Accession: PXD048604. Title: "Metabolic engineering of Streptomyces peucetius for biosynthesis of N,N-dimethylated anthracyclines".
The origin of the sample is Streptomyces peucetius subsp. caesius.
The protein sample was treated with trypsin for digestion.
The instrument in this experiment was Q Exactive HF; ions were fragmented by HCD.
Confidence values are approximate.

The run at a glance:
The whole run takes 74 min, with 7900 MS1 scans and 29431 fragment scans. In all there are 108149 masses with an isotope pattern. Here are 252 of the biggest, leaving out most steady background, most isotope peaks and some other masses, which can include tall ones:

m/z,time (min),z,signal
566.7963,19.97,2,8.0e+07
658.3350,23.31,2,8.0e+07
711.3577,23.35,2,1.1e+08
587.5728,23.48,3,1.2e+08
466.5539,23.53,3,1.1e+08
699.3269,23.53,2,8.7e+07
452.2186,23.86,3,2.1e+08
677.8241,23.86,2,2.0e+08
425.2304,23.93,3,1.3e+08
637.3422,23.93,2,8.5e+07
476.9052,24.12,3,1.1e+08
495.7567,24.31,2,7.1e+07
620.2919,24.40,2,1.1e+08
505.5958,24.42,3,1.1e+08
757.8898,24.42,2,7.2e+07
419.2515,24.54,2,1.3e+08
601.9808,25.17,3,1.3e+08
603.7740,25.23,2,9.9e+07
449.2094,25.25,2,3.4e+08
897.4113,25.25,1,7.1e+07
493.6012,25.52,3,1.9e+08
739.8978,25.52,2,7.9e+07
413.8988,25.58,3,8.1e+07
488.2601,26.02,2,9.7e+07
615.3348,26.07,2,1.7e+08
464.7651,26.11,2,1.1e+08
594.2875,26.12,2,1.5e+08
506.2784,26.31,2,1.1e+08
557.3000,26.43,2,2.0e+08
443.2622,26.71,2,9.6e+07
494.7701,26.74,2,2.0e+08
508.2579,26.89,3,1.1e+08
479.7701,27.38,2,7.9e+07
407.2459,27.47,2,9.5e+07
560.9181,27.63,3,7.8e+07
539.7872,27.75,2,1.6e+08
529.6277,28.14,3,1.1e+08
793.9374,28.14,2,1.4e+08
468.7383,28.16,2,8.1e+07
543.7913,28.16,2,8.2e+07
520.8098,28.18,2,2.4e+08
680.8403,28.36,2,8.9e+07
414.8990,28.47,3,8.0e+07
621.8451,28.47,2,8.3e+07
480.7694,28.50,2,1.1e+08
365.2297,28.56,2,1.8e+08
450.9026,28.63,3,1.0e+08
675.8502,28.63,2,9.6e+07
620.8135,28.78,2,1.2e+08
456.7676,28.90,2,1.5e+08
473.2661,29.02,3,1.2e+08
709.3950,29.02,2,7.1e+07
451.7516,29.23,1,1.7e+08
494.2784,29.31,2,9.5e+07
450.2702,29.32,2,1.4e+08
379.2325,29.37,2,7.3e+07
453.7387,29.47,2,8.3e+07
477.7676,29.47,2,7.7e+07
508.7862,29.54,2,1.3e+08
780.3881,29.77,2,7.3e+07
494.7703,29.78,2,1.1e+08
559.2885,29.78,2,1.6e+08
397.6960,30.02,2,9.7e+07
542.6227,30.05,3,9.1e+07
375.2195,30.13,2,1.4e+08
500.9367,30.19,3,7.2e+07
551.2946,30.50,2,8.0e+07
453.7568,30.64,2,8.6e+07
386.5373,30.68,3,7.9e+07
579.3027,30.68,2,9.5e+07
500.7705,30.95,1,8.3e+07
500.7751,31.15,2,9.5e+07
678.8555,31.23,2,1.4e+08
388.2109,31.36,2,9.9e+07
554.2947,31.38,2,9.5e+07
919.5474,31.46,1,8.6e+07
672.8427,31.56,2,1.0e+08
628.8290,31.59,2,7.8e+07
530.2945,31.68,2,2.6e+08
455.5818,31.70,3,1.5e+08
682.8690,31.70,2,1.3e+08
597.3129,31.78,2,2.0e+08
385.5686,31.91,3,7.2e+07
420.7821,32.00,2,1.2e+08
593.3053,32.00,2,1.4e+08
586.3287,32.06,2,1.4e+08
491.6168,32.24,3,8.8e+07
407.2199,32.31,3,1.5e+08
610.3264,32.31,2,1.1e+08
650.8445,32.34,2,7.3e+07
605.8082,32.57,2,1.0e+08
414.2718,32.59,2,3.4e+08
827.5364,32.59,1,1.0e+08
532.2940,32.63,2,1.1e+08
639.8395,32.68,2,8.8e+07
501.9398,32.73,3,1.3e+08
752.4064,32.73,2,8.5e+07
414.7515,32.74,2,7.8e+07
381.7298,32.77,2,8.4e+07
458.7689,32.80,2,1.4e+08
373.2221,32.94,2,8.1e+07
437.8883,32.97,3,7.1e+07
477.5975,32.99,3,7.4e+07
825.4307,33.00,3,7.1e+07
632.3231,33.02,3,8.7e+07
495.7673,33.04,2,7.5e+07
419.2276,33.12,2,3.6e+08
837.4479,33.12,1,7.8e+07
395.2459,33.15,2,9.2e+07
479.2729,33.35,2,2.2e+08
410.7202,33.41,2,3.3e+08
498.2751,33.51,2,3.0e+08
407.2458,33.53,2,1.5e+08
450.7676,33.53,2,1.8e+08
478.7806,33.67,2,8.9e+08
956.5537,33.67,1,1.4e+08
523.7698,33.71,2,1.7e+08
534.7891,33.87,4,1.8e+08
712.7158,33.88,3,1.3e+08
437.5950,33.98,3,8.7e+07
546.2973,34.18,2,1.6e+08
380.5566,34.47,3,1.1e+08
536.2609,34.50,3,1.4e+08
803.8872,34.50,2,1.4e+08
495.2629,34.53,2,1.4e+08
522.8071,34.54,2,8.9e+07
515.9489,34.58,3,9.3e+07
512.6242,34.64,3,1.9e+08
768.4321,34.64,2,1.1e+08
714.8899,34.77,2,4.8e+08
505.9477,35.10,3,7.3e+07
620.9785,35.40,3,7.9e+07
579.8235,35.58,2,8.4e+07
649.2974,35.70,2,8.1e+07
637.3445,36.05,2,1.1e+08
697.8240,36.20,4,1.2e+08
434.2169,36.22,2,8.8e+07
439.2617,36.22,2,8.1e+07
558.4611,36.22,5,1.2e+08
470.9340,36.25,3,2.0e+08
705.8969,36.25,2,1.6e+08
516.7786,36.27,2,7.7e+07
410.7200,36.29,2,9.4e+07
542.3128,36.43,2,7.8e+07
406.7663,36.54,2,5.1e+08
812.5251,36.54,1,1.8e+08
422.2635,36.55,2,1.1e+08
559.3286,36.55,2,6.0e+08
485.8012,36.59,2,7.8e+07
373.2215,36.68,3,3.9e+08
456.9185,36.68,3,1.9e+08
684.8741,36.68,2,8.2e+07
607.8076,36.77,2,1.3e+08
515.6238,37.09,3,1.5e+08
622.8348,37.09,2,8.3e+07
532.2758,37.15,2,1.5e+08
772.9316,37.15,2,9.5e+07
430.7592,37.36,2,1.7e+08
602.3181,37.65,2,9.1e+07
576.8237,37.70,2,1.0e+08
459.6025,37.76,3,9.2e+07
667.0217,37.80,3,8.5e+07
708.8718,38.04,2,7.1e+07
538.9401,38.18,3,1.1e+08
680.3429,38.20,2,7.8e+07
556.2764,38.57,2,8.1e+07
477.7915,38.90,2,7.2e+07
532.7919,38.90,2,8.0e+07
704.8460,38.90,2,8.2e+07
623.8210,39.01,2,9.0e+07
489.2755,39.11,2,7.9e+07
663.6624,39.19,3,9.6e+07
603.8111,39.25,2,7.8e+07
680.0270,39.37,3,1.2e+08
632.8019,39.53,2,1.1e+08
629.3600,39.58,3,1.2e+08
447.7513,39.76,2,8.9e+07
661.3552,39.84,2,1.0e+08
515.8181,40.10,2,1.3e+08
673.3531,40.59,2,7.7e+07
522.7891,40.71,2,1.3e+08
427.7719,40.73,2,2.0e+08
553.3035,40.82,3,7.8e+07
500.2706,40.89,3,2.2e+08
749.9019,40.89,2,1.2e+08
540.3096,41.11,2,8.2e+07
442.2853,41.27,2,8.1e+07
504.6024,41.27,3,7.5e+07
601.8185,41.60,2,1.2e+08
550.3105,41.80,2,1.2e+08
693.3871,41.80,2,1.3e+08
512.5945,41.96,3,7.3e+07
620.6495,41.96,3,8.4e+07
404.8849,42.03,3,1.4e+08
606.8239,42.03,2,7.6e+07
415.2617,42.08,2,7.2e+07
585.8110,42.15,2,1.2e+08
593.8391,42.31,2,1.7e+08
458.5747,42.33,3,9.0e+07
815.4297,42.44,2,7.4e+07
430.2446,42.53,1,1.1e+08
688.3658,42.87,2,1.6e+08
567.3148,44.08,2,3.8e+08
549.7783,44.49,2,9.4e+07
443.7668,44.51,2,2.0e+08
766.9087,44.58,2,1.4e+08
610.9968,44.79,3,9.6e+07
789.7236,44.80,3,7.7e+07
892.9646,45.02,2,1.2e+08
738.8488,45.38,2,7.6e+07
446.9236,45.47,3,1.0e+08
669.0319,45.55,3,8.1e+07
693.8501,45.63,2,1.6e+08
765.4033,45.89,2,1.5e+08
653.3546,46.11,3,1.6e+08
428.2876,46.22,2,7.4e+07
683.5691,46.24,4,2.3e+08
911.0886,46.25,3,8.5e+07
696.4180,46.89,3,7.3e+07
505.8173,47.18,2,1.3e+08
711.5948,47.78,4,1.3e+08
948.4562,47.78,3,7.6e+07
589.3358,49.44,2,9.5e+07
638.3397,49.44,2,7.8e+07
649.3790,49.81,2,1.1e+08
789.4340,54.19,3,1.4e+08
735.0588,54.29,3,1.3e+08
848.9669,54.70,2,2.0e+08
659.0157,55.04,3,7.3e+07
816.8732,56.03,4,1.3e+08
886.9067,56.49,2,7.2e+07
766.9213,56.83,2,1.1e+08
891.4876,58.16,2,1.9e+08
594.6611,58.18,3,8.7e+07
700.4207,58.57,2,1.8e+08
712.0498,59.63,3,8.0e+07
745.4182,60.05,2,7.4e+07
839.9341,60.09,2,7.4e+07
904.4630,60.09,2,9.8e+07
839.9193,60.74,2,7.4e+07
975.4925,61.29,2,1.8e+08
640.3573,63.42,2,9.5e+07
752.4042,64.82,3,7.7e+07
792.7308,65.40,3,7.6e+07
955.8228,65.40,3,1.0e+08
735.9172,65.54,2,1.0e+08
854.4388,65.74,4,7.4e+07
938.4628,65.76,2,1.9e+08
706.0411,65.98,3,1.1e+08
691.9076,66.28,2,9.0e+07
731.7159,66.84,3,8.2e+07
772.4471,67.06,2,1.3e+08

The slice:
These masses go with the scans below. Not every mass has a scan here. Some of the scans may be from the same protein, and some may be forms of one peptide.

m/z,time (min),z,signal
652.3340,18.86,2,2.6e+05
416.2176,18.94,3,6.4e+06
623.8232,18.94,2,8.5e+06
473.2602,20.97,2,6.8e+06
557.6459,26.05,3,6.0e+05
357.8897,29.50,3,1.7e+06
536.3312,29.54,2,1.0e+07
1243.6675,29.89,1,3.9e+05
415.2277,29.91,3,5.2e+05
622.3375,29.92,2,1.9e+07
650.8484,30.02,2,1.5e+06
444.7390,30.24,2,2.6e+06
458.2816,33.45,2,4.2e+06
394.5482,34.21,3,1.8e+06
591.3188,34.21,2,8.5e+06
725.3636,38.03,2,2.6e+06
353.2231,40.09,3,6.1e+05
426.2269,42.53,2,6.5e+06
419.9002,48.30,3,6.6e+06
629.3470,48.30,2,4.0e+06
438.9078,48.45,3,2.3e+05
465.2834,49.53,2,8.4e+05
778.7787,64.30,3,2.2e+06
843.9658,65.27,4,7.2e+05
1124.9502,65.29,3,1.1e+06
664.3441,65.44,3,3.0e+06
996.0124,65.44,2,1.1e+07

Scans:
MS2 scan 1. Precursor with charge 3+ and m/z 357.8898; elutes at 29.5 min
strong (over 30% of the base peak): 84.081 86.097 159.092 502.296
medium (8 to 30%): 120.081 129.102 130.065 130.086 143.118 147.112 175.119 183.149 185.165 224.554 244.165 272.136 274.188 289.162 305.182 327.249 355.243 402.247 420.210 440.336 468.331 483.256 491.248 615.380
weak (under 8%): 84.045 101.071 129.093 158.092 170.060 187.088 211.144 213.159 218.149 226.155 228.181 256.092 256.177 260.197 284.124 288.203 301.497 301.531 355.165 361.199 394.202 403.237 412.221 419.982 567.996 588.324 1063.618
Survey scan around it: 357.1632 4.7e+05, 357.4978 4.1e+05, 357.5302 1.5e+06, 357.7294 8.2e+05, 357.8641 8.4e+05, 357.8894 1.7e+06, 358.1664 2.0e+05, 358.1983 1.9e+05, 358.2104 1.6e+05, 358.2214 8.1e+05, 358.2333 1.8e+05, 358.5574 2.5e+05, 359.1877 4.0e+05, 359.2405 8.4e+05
Fragment assignments: 147.112 y1, 218.149 y2, 305.182 y3, 420.210 y4, 491.248 y5, 256.177 b2, 355.243 b3, 468.331 b4, 129.102 y1-H2O, 130.086 y1-NH3, 226.155 b4-NH3++, 228.181 a2, 327.249 a3, 440.336 a4, 84.081 K-NH3 immonium, 86.097 L/I immonium
Suggested sequence: RVVLLADSAK (confidence 99%)
Further peaks fit a co-eluting peptide: KPDAAWLNR [z=3] - 175.119 y1, 289.162 y2, 402.247 y3, 412.221 b4, 483.256 b5, 588.324 y4

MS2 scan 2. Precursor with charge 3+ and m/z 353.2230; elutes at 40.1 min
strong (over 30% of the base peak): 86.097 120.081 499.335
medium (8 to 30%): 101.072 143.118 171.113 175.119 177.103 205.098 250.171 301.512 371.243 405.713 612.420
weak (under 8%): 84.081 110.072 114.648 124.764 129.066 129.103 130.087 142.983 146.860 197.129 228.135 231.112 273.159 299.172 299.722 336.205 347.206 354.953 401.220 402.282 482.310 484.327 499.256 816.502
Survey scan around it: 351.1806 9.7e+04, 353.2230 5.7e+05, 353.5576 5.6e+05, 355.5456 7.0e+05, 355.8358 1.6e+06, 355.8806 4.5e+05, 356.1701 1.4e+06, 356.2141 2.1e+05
Fragment assignments: 402.282 y3, 499.335 y4, 250.171 y4++, 612.420 y5, 816.502 y7, 129.066 b2, 299.172 b4, 129.103 y1-H2O, 130.087 y1-NH3, 482.310 y4-NH3, 101.072 a2, 143.118 internal GL-CO, 171.113 internal GL, 177.103 internal GF-CO, 197.129 internal PV, 205.098 internal GF, 228.135 internal GLG, 84.081 K-NH3 immonium, 86.097 L/I immonium, 120.081 F immonium
Suggested sequence: AGLGFIPVRK (confidence 70%); alternatively AGIGFIPVRK (confidence 30%)
I/L variants: identical fragment masses.

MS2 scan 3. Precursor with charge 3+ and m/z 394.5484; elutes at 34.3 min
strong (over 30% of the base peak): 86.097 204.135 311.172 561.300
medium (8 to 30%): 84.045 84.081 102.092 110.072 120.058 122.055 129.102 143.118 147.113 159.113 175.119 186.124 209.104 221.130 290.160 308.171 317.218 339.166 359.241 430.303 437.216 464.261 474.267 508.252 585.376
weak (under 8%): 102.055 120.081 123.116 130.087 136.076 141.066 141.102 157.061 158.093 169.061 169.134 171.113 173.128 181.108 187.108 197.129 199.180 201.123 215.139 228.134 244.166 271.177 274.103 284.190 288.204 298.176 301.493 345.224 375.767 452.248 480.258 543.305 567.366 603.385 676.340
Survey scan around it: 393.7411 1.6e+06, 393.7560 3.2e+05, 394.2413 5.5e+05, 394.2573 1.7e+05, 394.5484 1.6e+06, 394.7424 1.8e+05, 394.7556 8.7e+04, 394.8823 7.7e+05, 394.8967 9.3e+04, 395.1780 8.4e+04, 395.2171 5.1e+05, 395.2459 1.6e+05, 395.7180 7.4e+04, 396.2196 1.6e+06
Fragment assignments: 175.119 y1, 288.204 y2, 359.241 y3, 474.267 y4, 561.300 y5, 209.104 b2, 308.171 b3, 437.216 b4, 508.252 b5, 311.172 b6++, 158.093 y1-NH3, 271.177 y2-NH3, 290.160 b3-H2O, 181.108 a2, 480.258 a5, 143.118 internal AV-CO, 171.113 internal AV, 173.128 internal LS-CO, 201.123 internal LS, 274.103 internal SDA, 84.045 E-H2O immonium, 86.097 L/I immonium, 102.055 E immonium, 110.072 H immonium
Suggested sequence: HAVEALSDALR (confidence 99%)

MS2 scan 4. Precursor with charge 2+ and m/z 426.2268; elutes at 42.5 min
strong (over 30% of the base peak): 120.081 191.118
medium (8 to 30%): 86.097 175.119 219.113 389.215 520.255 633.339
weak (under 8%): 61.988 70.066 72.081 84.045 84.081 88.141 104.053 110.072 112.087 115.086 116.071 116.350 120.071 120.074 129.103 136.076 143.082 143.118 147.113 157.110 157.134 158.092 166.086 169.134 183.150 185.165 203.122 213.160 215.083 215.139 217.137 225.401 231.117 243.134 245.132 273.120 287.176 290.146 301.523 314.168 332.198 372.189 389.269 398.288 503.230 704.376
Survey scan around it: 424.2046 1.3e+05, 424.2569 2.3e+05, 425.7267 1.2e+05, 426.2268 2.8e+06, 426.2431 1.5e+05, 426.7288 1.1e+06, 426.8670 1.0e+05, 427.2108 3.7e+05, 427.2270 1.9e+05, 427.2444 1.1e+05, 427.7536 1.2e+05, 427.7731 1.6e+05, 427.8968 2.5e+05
Fragment assignments: 175.119 y1, 290.146 y2, 389.215 y3, 520.255 y4, 633.339 y5, 704.376 y6, 219.113 b2, 332.198 b3, 157.110 y1-H2O, 158.092 y1-NH3, 273.120 y2-NH3, 372.189 y3-NH3, 503.230 y4-NH3, 191.118 a2, 203.122 internal MV-CO, 217.137 internal LM-CO, 231.117 internal MV, 245.132 internal LM, 72.081 V immonium, 86.097 L/I immonium, 104.053 M immonium, 112.087 R-NH3 immonium, 120.081 F immonium
Suggested sequence: FALMVDR (confidence 99%)

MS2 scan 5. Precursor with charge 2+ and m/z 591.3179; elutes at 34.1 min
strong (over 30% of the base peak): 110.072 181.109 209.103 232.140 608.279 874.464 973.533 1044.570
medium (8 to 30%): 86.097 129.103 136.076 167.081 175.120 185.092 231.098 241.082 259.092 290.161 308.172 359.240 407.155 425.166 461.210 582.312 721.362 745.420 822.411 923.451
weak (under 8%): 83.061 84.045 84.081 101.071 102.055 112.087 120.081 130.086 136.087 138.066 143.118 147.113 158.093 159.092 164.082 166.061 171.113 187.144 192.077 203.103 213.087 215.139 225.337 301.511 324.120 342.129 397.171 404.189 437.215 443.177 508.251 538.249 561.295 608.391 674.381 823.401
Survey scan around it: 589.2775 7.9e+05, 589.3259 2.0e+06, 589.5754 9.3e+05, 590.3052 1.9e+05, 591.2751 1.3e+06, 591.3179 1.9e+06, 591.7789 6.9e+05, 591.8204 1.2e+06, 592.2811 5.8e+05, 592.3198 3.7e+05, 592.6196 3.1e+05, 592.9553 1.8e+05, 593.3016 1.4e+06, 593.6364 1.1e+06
Same neutral mass as scan 3, at another charge and at about the same time. The peaks in common include that scan's b2, b3, b4, b5, y1, y3 and y5.
Fragment assignments: 175.120 y1, 359.240 y3, 561.295 y5, 674.381 y6, 745.420 y7, 874.464 y8, 973.533 y9, 1044.570 y10, 209.103 b2, 308.172 b3, 437.215 b4, 508.251 b5, 823.401 b8, 158.093 y1-NH3, 290.161 b3-H2O, 181.109 a2, 582.312 precursor-H2O++, 143.118 internal AV-CO, 171.113 internal AV, 84.045 E-H2O immonium, 86.097 L/I immonium, 102.055 E immonium, 110.072 H immonium, 112.087 R-NH3 immonium
Suggested sequence: HAVEALSDALR (confidence 99%)

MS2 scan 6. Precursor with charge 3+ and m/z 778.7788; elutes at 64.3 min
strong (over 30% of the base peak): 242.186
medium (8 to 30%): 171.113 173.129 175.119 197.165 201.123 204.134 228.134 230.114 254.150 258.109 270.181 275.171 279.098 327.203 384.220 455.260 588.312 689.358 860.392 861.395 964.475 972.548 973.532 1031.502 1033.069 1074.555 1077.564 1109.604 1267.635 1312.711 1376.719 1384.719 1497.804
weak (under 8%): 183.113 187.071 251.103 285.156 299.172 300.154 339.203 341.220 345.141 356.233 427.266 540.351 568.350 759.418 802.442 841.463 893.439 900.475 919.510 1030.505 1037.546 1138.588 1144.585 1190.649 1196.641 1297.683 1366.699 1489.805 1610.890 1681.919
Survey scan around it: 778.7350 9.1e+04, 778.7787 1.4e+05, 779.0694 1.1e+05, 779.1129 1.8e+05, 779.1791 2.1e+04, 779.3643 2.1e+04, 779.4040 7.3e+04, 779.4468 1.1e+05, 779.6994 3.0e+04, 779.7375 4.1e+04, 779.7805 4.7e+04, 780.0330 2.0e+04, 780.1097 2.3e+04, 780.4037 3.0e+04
Fragment assignments: none
Suggested sequence: none found

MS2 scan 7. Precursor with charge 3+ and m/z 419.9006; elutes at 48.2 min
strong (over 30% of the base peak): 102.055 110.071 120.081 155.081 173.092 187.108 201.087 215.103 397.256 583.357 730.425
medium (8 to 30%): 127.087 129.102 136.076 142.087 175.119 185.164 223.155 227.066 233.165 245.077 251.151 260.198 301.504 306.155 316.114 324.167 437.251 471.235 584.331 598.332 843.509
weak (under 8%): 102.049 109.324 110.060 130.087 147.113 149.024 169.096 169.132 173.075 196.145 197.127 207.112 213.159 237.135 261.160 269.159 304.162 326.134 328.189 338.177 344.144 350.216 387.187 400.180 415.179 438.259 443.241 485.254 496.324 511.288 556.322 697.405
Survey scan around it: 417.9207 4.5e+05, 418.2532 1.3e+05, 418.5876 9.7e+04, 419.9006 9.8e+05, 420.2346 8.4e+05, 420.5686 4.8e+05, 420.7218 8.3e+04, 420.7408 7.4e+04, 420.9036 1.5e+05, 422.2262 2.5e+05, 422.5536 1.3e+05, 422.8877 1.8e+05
Fragment assignments: 147.113 y1, 260.198 y2, 397.256 y3, 496.324 y4, 583.357 y5, 730.425 y6, 843.509 y7, 201.087 b2, 316.114 b3, 415.179 b4, 129.102 y1-H2O, 130.087 y1-NH3, 173.092 a2, 387.187 a4, 169.096 internal SV-H2O, 185.164 internal VL-CO, 187.108 internal SV, 213.159 internal VL, 215.103 internal DV, 223.155 internal HL-CO, 227.066 internal ED-H2O, 233.165 internal LF-CO, 237.135 internal VH, 245.077 internal ED, 251.151 internal HL, 261.160 internal LF, 306.155 internal SVH-H2O, 324.167 internal SVH, 326.134 internal EDV-H2O, 328.189 internal DVL, 344.144 internal EDV, 437.251 internal SVHL, 471.235 internal FSVH, 102.055 E immonium, 110.071 H immonium, 120.081 F immonium
Suggested sequence: AEDVLFSVHLK (confidence 99%)

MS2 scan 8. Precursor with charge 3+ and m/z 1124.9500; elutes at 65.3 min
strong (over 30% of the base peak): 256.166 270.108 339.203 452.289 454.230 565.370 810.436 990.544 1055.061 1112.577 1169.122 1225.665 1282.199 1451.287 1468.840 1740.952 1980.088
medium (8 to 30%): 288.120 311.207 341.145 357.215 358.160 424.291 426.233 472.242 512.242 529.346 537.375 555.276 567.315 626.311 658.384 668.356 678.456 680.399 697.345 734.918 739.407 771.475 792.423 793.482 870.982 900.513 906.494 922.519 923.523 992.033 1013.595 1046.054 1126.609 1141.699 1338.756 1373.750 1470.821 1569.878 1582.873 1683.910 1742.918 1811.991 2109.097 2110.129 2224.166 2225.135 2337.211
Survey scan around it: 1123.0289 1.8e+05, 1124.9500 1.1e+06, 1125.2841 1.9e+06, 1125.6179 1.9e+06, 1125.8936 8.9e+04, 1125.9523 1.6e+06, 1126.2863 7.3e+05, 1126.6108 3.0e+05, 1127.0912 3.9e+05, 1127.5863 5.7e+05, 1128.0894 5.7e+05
Fragment assignments: 529.346 y4, 658.384 y5, 771.475 y6, 900.513 y7, 1013.595 y8, 1141.699 y9, 1468.840 y12, 734.918 y12++, 1582.873 y13, 1683.910 y14, 1740.952 y15, 870.982 y15++, 1811.991 y16, 906.494 y16++, 1980.088 y18, 990.544 y18++, 2109.097 y19, 1055.061 y19++, 2224.166 y20, 1112.577 y20++, 2337.211 y21, 1169.122 y21++, 1225.665 y22++, 1282.199 y23++, 1338.756 y24++, 1451.287 y26++, 256.166 b3, 357.215 b4, 472.242 b5, 697.345 b7, 810.436 b8, 923.523 b9, 1046.054 y19-H2O++, 339.203 b4-H2O, 454.230 b5-H2O, 792.423 b8-H2O, 270.108 internal ATD-H2O, 288.120 internal ATD, 341.145 internal DPQ, 358.160 internal LDE, 452.289 internal PQIL, 565.370 internal PQILL, 678.456 internal PQILLL
Suggested sequence: ALATDPQILLLDEPAAGTNPTEKLELEQLIR (confidence 99%)

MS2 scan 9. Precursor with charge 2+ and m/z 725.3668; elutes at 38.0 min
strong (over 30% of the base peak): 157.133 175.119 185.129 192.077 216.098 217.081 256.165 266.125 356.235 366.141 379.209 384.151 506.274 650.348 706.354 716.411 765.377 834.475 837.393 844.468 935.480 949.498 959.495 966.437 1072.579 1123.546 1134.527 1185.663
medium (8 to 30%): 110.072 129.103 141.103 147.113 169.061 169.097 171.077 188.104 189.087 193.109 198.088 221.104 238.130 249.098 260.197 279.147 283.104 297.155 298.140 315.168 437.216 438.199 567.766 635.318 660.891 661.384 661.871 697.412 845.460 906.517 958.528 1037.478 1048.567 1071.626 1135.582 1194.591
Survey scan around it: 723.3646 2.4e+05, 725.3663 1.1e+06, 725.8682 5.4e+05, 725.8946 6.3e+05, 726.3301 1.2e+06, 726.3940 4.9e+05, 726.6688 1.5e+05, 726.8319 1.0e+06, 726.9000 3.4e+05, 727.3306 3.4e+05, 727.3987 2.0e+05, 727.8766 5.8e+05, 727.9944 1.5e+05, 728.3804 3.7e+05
Fragment assignments: 147.113 y1, 260.197 y2, 834.475 y8, 949.498 y9, 1048.567 y10, 129.103 y1-H2O, 169.061 b2-H2O, 283.104 b3-H2O, 384.151 b4-H2O
Suggested sequence: EGNTVDGSGPYILK (confidence 90%)
Further peaks fit a co-eluting peptide: SETPAEMAEPSFR [z=2] - 175.119 y1, 217.081 b2, 506.274 y4, 635.318 y5, 706.354 y6, 837.393 y7, 966.437 y8, 1037.478 y9, 1134.527 y10

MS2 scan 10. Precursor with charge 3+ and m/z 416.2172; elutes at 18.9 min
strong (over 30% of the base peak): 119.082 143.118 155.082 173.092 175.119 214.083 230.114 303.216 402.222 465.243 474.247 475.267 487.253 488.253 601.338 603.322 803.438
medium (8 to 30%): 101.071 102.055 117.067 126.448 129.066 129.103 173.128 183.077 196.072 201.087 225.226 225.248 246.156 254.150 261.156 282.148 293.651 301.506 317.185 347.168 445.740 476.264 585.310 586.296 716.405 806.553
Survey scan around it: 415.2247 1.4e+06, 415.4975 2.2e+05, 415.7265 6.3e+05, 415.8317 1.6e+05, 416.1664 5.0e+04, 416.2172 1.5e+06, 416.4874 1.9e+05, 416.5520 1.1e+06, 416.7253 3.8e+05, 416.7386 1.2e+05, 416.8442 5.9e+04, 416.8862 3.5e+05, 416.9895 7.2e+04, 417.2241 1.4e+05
Fragment assignments: 303.216 y2, 475.267 y4, 603.322 y5, 716.405 y6, 803.438 y7, 402.222 y7++, 445.740 y8++, 474.247 y9++, 201.087 b2, 129.103 y1-H2O, 585.310 y5-H2O, 586.296 y5-NH3, 293.651 y5-NH3++, 465.243 y9-H2O++, 183.077 b2-H2O, 282.148 b3-H2O, 102.055 a1, 173.092 a2, 101.071 Q immonium
Suggested sequence: EAVGSSLQGDRK (confidence 99%)

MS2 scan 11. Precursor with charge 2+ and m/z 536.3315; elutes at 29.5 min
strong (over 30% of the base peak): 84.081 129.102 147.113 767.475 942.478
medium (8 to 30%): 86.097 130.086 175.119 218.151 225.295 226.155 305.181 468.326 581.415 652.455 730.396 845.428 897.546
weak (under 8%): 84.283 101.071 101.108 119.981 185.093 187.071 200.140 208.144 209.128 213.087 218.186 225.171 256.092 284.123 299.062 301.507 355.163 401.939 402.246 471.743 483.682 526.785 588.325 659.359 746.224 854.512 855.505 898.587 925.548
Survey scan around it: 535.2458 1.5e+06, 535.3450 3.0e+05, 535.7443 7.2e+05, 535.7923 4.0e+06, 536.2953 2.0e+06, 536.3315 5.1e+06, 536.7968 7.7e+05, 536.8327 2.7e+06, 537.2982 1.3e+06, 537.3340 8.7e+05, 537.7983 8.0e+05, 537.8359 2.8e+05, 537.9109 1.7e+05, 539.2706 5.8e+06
Same neutral mass as scan 1, in a different charge state and at about the same time. Shared peaks include scan 1's b4, y1, y2 and y3.
Fragment assignments: 147.113 y1, 218.151 y2, 305.181 y3, 468.326 b4, 581.415 b5, 652.455 b6, 767.475 b7, 854.512 b8, 925.548 b9, 129.102 y1-H2O, 130.086 y1-NH3, 200.140 y2-H2O, 897.546 y9-H2O, 84.081 K-NH3 immonium, 86.097 L/I immonium, 101.108 K immonium
Suggested sequence: RVVLLADSAK (confidence 99%)
Further peaks fit a co-eluting peptide: KPDAAWLNR [z=2] - 175.119 y1, 226.155 b2, 402.246 y3, 588.325 y4, 659.359 y5, 730.396 y6, 845.428 y7, 942.478 y8

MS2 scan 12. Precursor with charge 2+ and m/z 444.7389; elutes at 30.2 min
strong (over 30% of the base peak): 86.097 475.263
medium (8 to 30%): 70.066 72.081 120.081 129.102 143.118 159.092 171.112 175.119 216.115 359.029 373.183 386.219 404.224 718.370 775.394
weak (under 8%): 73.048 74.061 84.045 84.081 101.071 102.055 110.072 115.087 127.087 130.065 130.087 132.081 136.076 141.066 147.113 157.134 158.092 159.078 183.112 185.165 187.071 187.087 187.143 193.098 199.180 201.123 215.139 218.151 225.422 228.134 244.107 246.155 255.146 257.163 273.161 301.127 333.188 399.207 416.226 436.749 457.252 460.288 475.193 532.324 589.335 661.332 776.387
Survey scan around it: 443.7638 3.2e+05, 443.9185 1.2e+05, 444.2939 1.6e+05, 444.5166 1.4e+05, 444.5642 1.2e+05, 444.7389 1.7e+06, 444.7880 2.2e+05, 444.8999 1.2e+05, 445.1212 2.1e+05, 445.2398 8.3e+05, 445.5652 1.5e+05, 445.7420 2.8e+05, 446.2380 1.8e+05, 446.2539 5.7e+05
Fragment assignments: 175.119 y1, 246.155 y2, 333.188 y3, 404.224 y4, 475.263 y5, 661.332 y6, 718.370 y7, 775.394 y8, 171.112 b2, 228.134 b3, 158.092 y1-NH3, 386.219 y4-H2O, 457.252 y5-H2O, 143.118 a2, 141.066 internal AS-H2O, 159.078 internal AS, 216.115 internal GW-CO, 244.107 internal GW, 301.127 internal GGW, 86.097 L/I immonium, 159.092 W immonium
Suggested sequence: LGGWAASAR (confidence 99%)

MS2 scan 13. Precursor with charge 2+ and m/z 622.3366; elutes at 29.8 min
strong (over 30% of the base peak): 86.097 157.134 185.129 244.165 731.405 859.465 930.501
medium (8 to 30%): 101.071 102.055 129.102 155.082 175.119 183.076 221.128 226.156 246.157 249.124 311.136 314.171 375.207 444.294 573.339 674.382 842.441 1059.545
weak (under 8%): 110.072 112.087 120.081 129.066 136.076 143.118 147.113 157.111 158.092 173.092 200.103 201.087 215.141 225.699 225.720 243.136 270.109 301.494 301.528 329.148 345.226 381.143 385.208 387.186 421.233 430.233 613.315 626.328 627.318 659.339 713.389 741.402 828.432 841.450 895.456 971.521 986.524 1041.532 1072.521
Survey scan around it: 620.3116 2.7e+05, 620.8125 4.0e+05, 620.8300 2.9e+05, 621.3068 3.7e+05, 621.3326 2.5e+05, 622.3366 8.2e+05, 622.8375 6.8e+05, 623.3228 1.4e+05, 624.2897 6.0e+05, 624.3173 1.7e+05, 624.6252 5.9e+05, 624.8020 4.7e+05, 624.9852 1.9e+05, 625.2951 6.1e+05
Fragment assignments: 246.157 y2, 345.226 y3, 444.294 y4, 573.339 y5, 674.382 y6, 731.405 y7, 859.465 y8, 430.233 y8++, 930.501 y9, 1059.545 y10, 185.129 b2, 314.171 b3, 385.208 b4, 713.389 y7-H2O, 841.450 y8-H2O, 842.441 y8-NH3, 421.233 y8-H2O++, 1041.532 y10-H2O, 157.134 a2, 173.092 internal EA-CO, 183.076 internal EA-H2O, 200.103 internal AQ, 201.087 internal EA, 215.141 internal IE-CO, 243.136 internal IE, 311.136 internal EAQ-H2O, 329.148 internal EAQ, 387.186 internal GTEV, 86.097 L/I immonium, 101.071 Q immonium, 102.055 E immonium, 112.087 R-NH3 immonium
Suggested sequence: AIEAQGTEVVRA (confidence 99%)

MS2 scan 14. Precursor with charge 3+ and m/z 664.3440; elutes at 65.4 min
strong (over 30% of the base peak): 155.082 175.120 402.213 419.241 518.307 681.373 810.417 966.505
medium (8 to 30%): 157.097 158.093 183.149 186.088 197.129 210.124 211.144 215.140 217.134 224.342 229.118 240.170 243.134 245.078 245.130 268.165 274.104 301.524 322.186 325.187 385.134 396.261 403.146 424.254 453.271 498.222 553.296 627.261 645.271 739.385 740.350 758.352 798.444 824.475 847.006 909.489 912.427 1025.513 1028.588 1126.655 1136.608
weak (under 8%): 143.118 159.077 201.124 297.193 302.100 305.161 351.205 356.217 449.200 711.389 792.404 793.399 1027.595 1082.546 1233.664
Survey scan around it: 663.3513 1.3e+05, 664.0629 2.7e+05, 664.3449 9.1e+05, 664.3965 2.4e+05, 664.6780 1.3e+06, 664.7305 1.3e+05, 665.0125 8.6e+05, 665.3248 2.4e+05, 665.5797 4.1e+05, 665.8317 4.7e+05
Fragment assignments: 175.120 y1, 322.186 y2, 419.241 y3, 210.124 y3++, 518.307 y4, 681.373 y5, 810.417 y6, 909.489 y7, 966.505 y8, 1136.608 y10, 1233.664 y11, 159.077 b2, 274.104 b3, 403.146 b4, 645.271 b6, 758.352 b7, 912.427 b9, 1025.513 b10, 1082.546 b11, 158.093 y1-NH3, 305.161 y2-NH3, 402.213 y3-NH3, 792.404 y6-H2O, 793.399 y6-NH3, 385.134 b4-H2O, 498.222 b5-H2O, 627.261 b6-H2O, 740.350 b7-H2O, 155.082 internal PG, 157.097 internal GV, 183.149 internal LP-CO, 197.129 internal VP, 201.124 internal VE-CO, 211.144 internal LP, 215.140 internal EL-CO, 217.134 internal PF-CO, 229.118 internal VE, 243.134 internal EL, 245.078 internal DE, 245.130 internal PF, 268.165 internal LPG, 302.100 internal GDE, 325.187 internal PGLG, 356.217 internal LEL, 424.254 internal PGLGV, 453.271 internal LELP, 553.296 internal PGLGVE
Suggested sequence: TGDELELPGLGVEYVPFR (confidence 99%)

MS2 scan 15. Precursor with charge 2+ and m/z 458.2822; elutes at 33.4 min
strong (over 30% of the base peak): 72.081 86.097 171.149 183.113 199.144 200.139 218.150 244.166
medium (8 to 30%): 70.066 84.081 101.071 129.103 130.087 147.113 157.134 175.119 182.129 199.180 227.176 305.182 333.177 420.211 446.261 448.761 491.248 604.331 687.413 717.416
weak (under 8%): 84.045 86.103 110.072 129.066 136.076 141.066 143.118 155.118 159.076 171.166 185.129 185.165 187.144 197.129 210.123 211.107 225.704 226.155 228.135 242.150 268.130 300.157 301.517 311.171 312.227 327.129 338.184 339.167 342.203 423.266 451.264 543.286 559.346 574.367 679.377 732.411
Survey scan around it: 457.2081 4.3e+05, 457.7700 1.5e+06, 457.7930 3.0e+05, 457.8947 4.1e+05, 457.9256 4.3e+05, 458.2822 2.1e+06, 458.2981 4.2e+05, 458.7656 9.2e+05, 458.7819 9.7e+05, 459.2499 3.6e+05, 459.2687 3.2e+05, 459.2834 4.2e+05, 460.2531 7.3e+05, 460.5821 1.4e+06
Relative to scan 1, this peptide measures about 156.10 Da lighter. The peaks in common include that scan's y1, y2, y3, y4 and y5. Moved by the same mass: that scan's b3 to 199.144 (b2 here), b4 to 312.227 (b3 here).
Fragment assignments: 147.113 y1, 218.150 y2, 305.182 y3, 420.211 y4, 491.248 y5, 604.331 y6, 717.416 y7, 199.144 b2, 312.227 b3, 129.103 y1-H2O, 130.087 y1-NH3, 200.139 y2-H2O, 171.149 a2, 141.066 internal SA-H2O, 157.134 internal LA-CO, 159.076 internal SA, 185.129 internal LA, 199.180 internal LL-CO, 227.176 internal LL, 300.157 internal LAD, 72.081 V immonium, 84.081 K-NH3 immonium, 86.097 L/I immonium
Suggested sequence: VVLLADSAK (confidence 99%)

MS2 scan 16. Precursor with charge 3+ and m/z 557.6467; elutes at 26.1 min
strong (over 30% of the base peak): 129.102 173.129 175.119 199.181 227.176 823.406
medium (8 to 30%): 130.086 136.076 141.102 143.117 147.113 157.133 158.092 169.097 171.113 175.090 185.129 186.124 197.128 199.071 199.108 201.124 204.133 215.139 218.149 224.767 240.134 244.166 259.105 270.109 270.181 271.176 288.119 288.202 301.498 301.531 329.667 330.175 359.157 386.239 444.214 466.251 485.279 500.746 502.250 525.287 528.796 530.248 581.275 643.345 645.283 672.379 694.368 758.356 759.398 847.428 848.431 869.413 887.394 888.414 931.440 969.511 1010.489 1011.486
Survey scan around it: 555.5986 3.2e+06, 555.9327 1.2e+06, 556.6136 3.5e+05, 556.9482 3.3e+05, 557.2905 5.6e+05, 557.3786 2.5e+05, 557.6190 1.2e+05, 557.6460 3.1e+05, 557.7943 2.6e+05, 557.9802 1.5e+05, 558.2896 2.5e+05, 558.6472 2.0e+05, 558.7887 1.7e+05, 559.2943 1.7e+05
Fragment assignments: 147.113 y1, 218.149 y2, 386.239 y4, 329.667 b5++, 528.796 b9++, 643.345 b11++, 129.102 y1-H2O, 130.086 y1-NH3, 201.124 y2-NH3, 271.176 y3-H2O, 525.287 b4-H2O
Suggested sequence: RRETDLALTTQPAAK (confidence 90%)

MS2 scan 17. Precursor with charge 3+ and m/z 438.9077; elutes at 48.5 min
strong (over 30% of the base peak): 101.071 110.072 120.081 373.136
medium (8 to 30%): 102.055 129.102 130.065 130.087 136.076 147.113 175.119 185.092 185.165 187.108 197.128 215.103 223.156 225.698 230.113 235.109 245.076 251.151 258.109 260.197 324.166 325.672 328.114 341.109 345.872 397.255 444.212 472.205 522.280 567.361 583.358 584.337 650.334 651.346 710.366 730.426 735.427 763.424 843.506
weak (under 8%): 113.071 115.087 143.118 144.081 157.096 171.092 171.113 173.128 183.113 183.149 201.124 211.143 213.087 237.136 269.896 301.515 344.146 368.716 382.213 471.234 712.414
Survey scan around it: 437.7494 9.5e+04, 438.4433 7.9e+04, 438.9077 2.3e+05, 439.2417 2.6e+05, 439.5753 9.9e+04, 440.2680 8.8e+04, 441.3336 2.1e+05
Relative to scan 7, this peptide measures about 57.02 Da heavier. Shared peaks include that scan's y1, y2, y3, y5, y6 and y7. Moved by the same mass: that scan's b2 to 258.109, b3 to 373.136, b4 to 472.205.
Fragment assignments: 147.113 y1, 260.197 y2, 397.255 y3, 583.358 y5, 730.426 y6, 843.506 y7, 258.109 b2, 373.136 b3, 472.205 b4, 129.102 y1-H2O, 130.087 y1-NH3, 712.414 y6-H2O, 101.071 a1, 230.113 a2, 444.212 a4, 187.108 internal SV, 215.103 internal DV, 223.156 internal HL-CO, 235.109 internal FS, 237.136 internal VH, 245.076 internal ED, 251.151 internal HL, 324.166 internal SVH, 344.146 internal EDV, 471.234 internal FSVH, 102.055 E immonium, 110.072 H immonium, 120.081 F immonium
Suggested sequence: [+57.0215]-AEDVLFSVHLK (confidence 70%)

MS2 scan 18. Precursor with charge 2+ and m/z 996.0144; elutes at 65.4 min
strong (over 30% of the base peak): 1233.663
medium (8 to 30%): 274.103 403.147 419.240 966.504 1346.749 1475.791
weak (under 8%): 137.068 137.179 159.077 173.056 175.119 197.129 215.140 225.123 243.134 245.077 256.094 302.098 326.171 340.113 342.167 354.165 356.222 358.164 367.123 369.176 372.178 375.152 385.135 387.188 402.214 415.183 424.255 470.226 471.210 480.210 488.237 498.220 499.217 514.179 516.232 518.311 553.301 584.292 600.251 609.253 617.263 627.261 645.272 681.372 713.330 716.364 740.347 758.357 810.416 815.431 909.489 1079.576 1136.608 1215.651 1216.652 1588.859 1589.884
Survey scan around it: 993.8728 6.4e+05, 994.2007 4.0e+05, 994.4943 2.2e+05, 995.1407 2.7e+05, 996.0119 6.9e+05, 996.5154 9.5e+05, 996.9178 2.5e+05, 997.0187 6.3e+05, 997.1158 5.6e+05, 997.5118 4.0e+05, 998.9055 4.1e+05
Same neutral mass as scan 14, at another charge and at about the same time. Recurring here: that scan's y3, y4, y5, y6, y7, y8, y10 and y11.
Fragment assignments: 175.119 y1, 419.240 y3, 518.311 y4, 681.372 y5, 810.416 y6, 909.489 y7, 966.504 y8, 1136.608 y10, 1233.663 y11, 1346.749 y12, 1475.791 y13, 159.077 b2, 274.103 b3, 403.147 b4, 516.232 b5, 645.272 b6, 758.357 b7, 402.214 y3-NH3, 1215.651 y11-H2O, 256.094 b3-H2O, 385.135 b4-H2O, 498.220 b5-H2O, 627.261 b6-H2O, 740.347 b7-H2O, 375.152 a4, 488.237 a5, 173.056 internal GD, 197.129 internal VP, 215.140 internal EL-CO, 225.123 internal EL-H2O, 243.134 internal EL, 245.077 internal DE, 302.098 internal GDE, 354.165 internal ELE-H2O, 372.178 internal ELE, 415.183 internal GDEL, 424.255 internal PGLGV, 553.301 internal PGLGVE, 1216.652 y11-H2O M+1
Suggested sequence: TGDELELPGLGVEYVPFR (confidence 99%)

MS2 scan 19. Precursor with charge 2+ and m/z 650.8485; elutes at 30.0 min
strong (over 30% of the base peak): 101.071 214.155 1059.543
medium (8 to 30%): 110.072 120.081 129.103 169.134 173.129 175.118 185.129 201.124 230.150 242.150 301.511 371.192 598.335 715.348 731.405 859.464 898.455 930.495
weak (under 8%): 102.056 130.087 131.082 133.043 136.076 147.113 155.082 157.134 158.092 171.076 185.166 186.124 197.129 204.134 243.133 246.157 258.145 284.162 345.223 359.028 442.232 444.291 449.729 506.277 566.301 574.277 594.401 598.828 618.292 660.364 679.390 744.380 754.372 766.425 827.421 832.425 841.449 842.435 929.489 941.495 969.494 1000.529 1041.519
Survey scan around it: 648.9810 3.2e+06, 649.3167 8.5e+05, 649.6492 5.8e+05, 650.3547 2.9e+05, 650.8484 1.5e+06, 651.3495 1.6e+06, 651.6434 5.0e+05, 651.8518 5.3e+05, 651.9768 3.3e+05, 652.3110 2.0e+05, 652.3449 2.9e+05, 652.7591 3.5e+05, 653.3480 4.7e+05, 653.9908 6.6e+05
Against scan 13, the neutral mass is about 57.02 Da heavier. Shared peaks include that scan's y2, y3, y4, y7, y8, y9 and y10. Moved by the same mass: that scan's b2 to 242.150, b3 to 371.192, b4 to 442.232.
Fragment assignments: 246.157 y2, 345.223 y3, 444.291 y4, 731.405 y7, 859.464 y8, 930.495 y9, 1059.543 y10, 242.150 b2, 371.192 b3, 442.232 b4, 841.449 y8-H2O, 842.435 y8-NH3, 1041.519 y10-H2O, 101.071 a1, 214.155 a2, 243.133 internal IE, 102.056 E immonium
Suggested sequence: [+57.0215]-AIEAQGTEVVRA (confidence 60%)

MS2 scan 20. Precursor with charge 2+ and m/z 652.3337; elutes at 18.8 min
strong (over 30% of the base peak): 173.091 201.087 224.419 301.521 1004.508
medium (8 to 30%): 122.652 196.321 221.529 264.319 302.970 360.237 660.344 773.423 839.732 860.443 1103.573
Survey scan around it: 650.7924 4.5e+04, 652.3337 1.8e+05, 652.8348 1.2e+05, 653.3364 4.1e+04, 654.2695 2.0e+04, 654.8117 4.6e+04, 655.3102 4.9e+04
Fragment assignments: 360.237 y2, 660.344 y5, 773.423 y6, 860.443 y7, 1004.508 y9, 1103.573 y10, 201.087 b2, 173.091 a2
Suggested sequence: EAVGSSLQGDRK[+57.0215] (confidence 35%)

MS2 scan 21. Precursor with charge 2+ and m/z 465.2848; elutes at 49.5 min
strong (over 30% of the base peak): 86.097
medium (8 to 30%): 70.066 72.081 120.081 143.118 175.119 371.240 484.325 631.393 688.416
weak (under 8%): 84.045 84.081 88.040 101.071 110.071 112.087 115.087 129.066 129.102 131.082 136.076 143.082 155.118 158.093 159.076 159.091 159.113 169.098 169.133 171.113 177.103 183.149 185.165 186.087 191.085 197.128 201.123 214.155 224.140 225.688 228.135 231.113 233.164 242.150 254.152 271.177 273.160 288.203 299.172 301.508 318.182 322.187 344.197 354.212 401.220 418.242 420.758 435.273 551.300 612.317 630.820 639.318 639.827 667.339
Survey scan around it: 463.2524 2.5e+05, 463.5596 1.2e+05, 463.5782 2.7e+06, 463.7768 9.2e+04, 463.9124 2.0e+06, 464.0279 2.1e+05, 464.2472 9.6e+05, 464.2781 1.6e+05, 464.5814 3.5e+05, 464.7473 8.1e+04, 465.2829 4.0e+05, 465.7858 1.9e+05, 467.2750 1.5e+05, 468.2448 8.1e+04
Fragment assignments: 175.119 y1, 371.240 y3, 484.325 y4, 631.393 y5, 688.416 y6, 129.066 b2, 242.150 b3, 299.172 b4, 158.093 y1-NH3, 354.212 y3-NH3, 224.140 b3-H2O, 101.071 a2, 214.155 a3, 271.177 a4, 143.118 internal GL-CO, 169.133 internal PV-CO, 171.113 internal GL, 197.128 internal PV, 228.135 internal GLG, 318.182 internal LGF, 70.066 P immonium, 72.081 V immonium, 86.097 L/I immonium, 112.087 R-NH3 immonium, 120.081 F immonium
Suggested sequence: AGLGFIPVR (confidence 70%); alternatively AGIGFIPVR (confidence 30%)
I/L variants: identical fragment masses.

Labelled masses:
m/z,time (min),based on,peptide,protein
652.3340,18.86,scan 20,EAVGSSLQGDRK[+57.0215] (only a guess),-
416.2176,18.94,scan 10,EAVGSSLQGDRK,-
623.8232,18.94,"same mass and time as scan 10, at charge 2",EAVGSSLQGDRK,-
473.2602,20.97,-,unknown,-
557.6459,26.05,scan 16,RRETDLALTTQPAAK,-
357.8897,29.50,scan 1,RVVLLADSAK,Lactose phosphotransferase system repressor (A0ABY6I247)
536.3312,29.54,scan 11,RVVLLADSAK,Lactose phosphotransferase system repressor (A0ABY6I247)
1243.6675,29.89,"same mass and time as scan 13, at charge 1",AIEAQGTEVVRA,Lactose phosphotransferase system repressor (A0ABY6I247)
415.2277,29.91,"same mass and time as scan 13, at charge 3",AIEAQGTEVVRA,Lactose phosphotransferase system repressor (A0ABY6I247)
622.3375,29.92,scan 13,AIEAQGTEVVRA,Lactose phosphotransferase system repressor (A0ABY6I247)
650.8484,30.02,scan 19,[+57.0215]-AIEAQGTEVVRA (uncertain),"Lactose phosphotransferase system repressor (A0ABY6I247), if the peptide is right"
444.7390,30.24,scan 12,LGGWAASAR,-
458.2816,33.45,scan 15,VVLLADSAK,Lactose phosphotransferase system repressor (A0ABY6I247)
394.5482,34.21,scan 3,HAVEALSDALR,-
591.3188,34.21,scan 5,HAVEALSDALR,-
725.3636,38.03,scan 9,EGNTVDGSGPYILK,-
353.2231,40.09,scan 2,AGLGFIPVRK (I or L uncertain),apt
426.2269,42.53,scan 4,FALMVDR,-
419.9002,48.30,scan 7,AEDVLFSVHLK,-
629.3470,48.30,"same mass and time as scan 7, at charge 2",AEDVLFSVHLK,-
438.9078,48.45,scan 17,[+57.0215]-AEDVLFSVHLK (uncertain),-
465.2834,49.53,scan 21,AGLGFIPVR (I or L uncertain),apt
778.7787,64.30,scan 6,unknown,-
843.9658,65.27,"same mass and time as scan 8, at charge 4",ALATDPQILLLDEPAAGTNPTEKLELEQLIR,-
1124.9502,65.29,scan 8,ALATDPQILLLDEPAAGTNPTEKLELEQLIR,-
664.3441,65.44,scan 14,TGDELELPGLGVEYVPFR,-
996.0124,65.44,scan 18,TGDELELPGLGVEYVPFR,-

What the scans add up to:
- Scans 1, 11, 13 and 15: 3 peptides of Lactose phosphotransferase system repressor (OGH68_01955, A0ABY6I247). These scans cover residues 202-211 and 242-253 of its 253 residues. Scan 19 may belong here too.
- Scans 2 and 21: 2 peptides of Adenine phosphoribosyltransferase (apt, A0ABY6I2H2). These scans cover residues 77-86 of its 181 residues.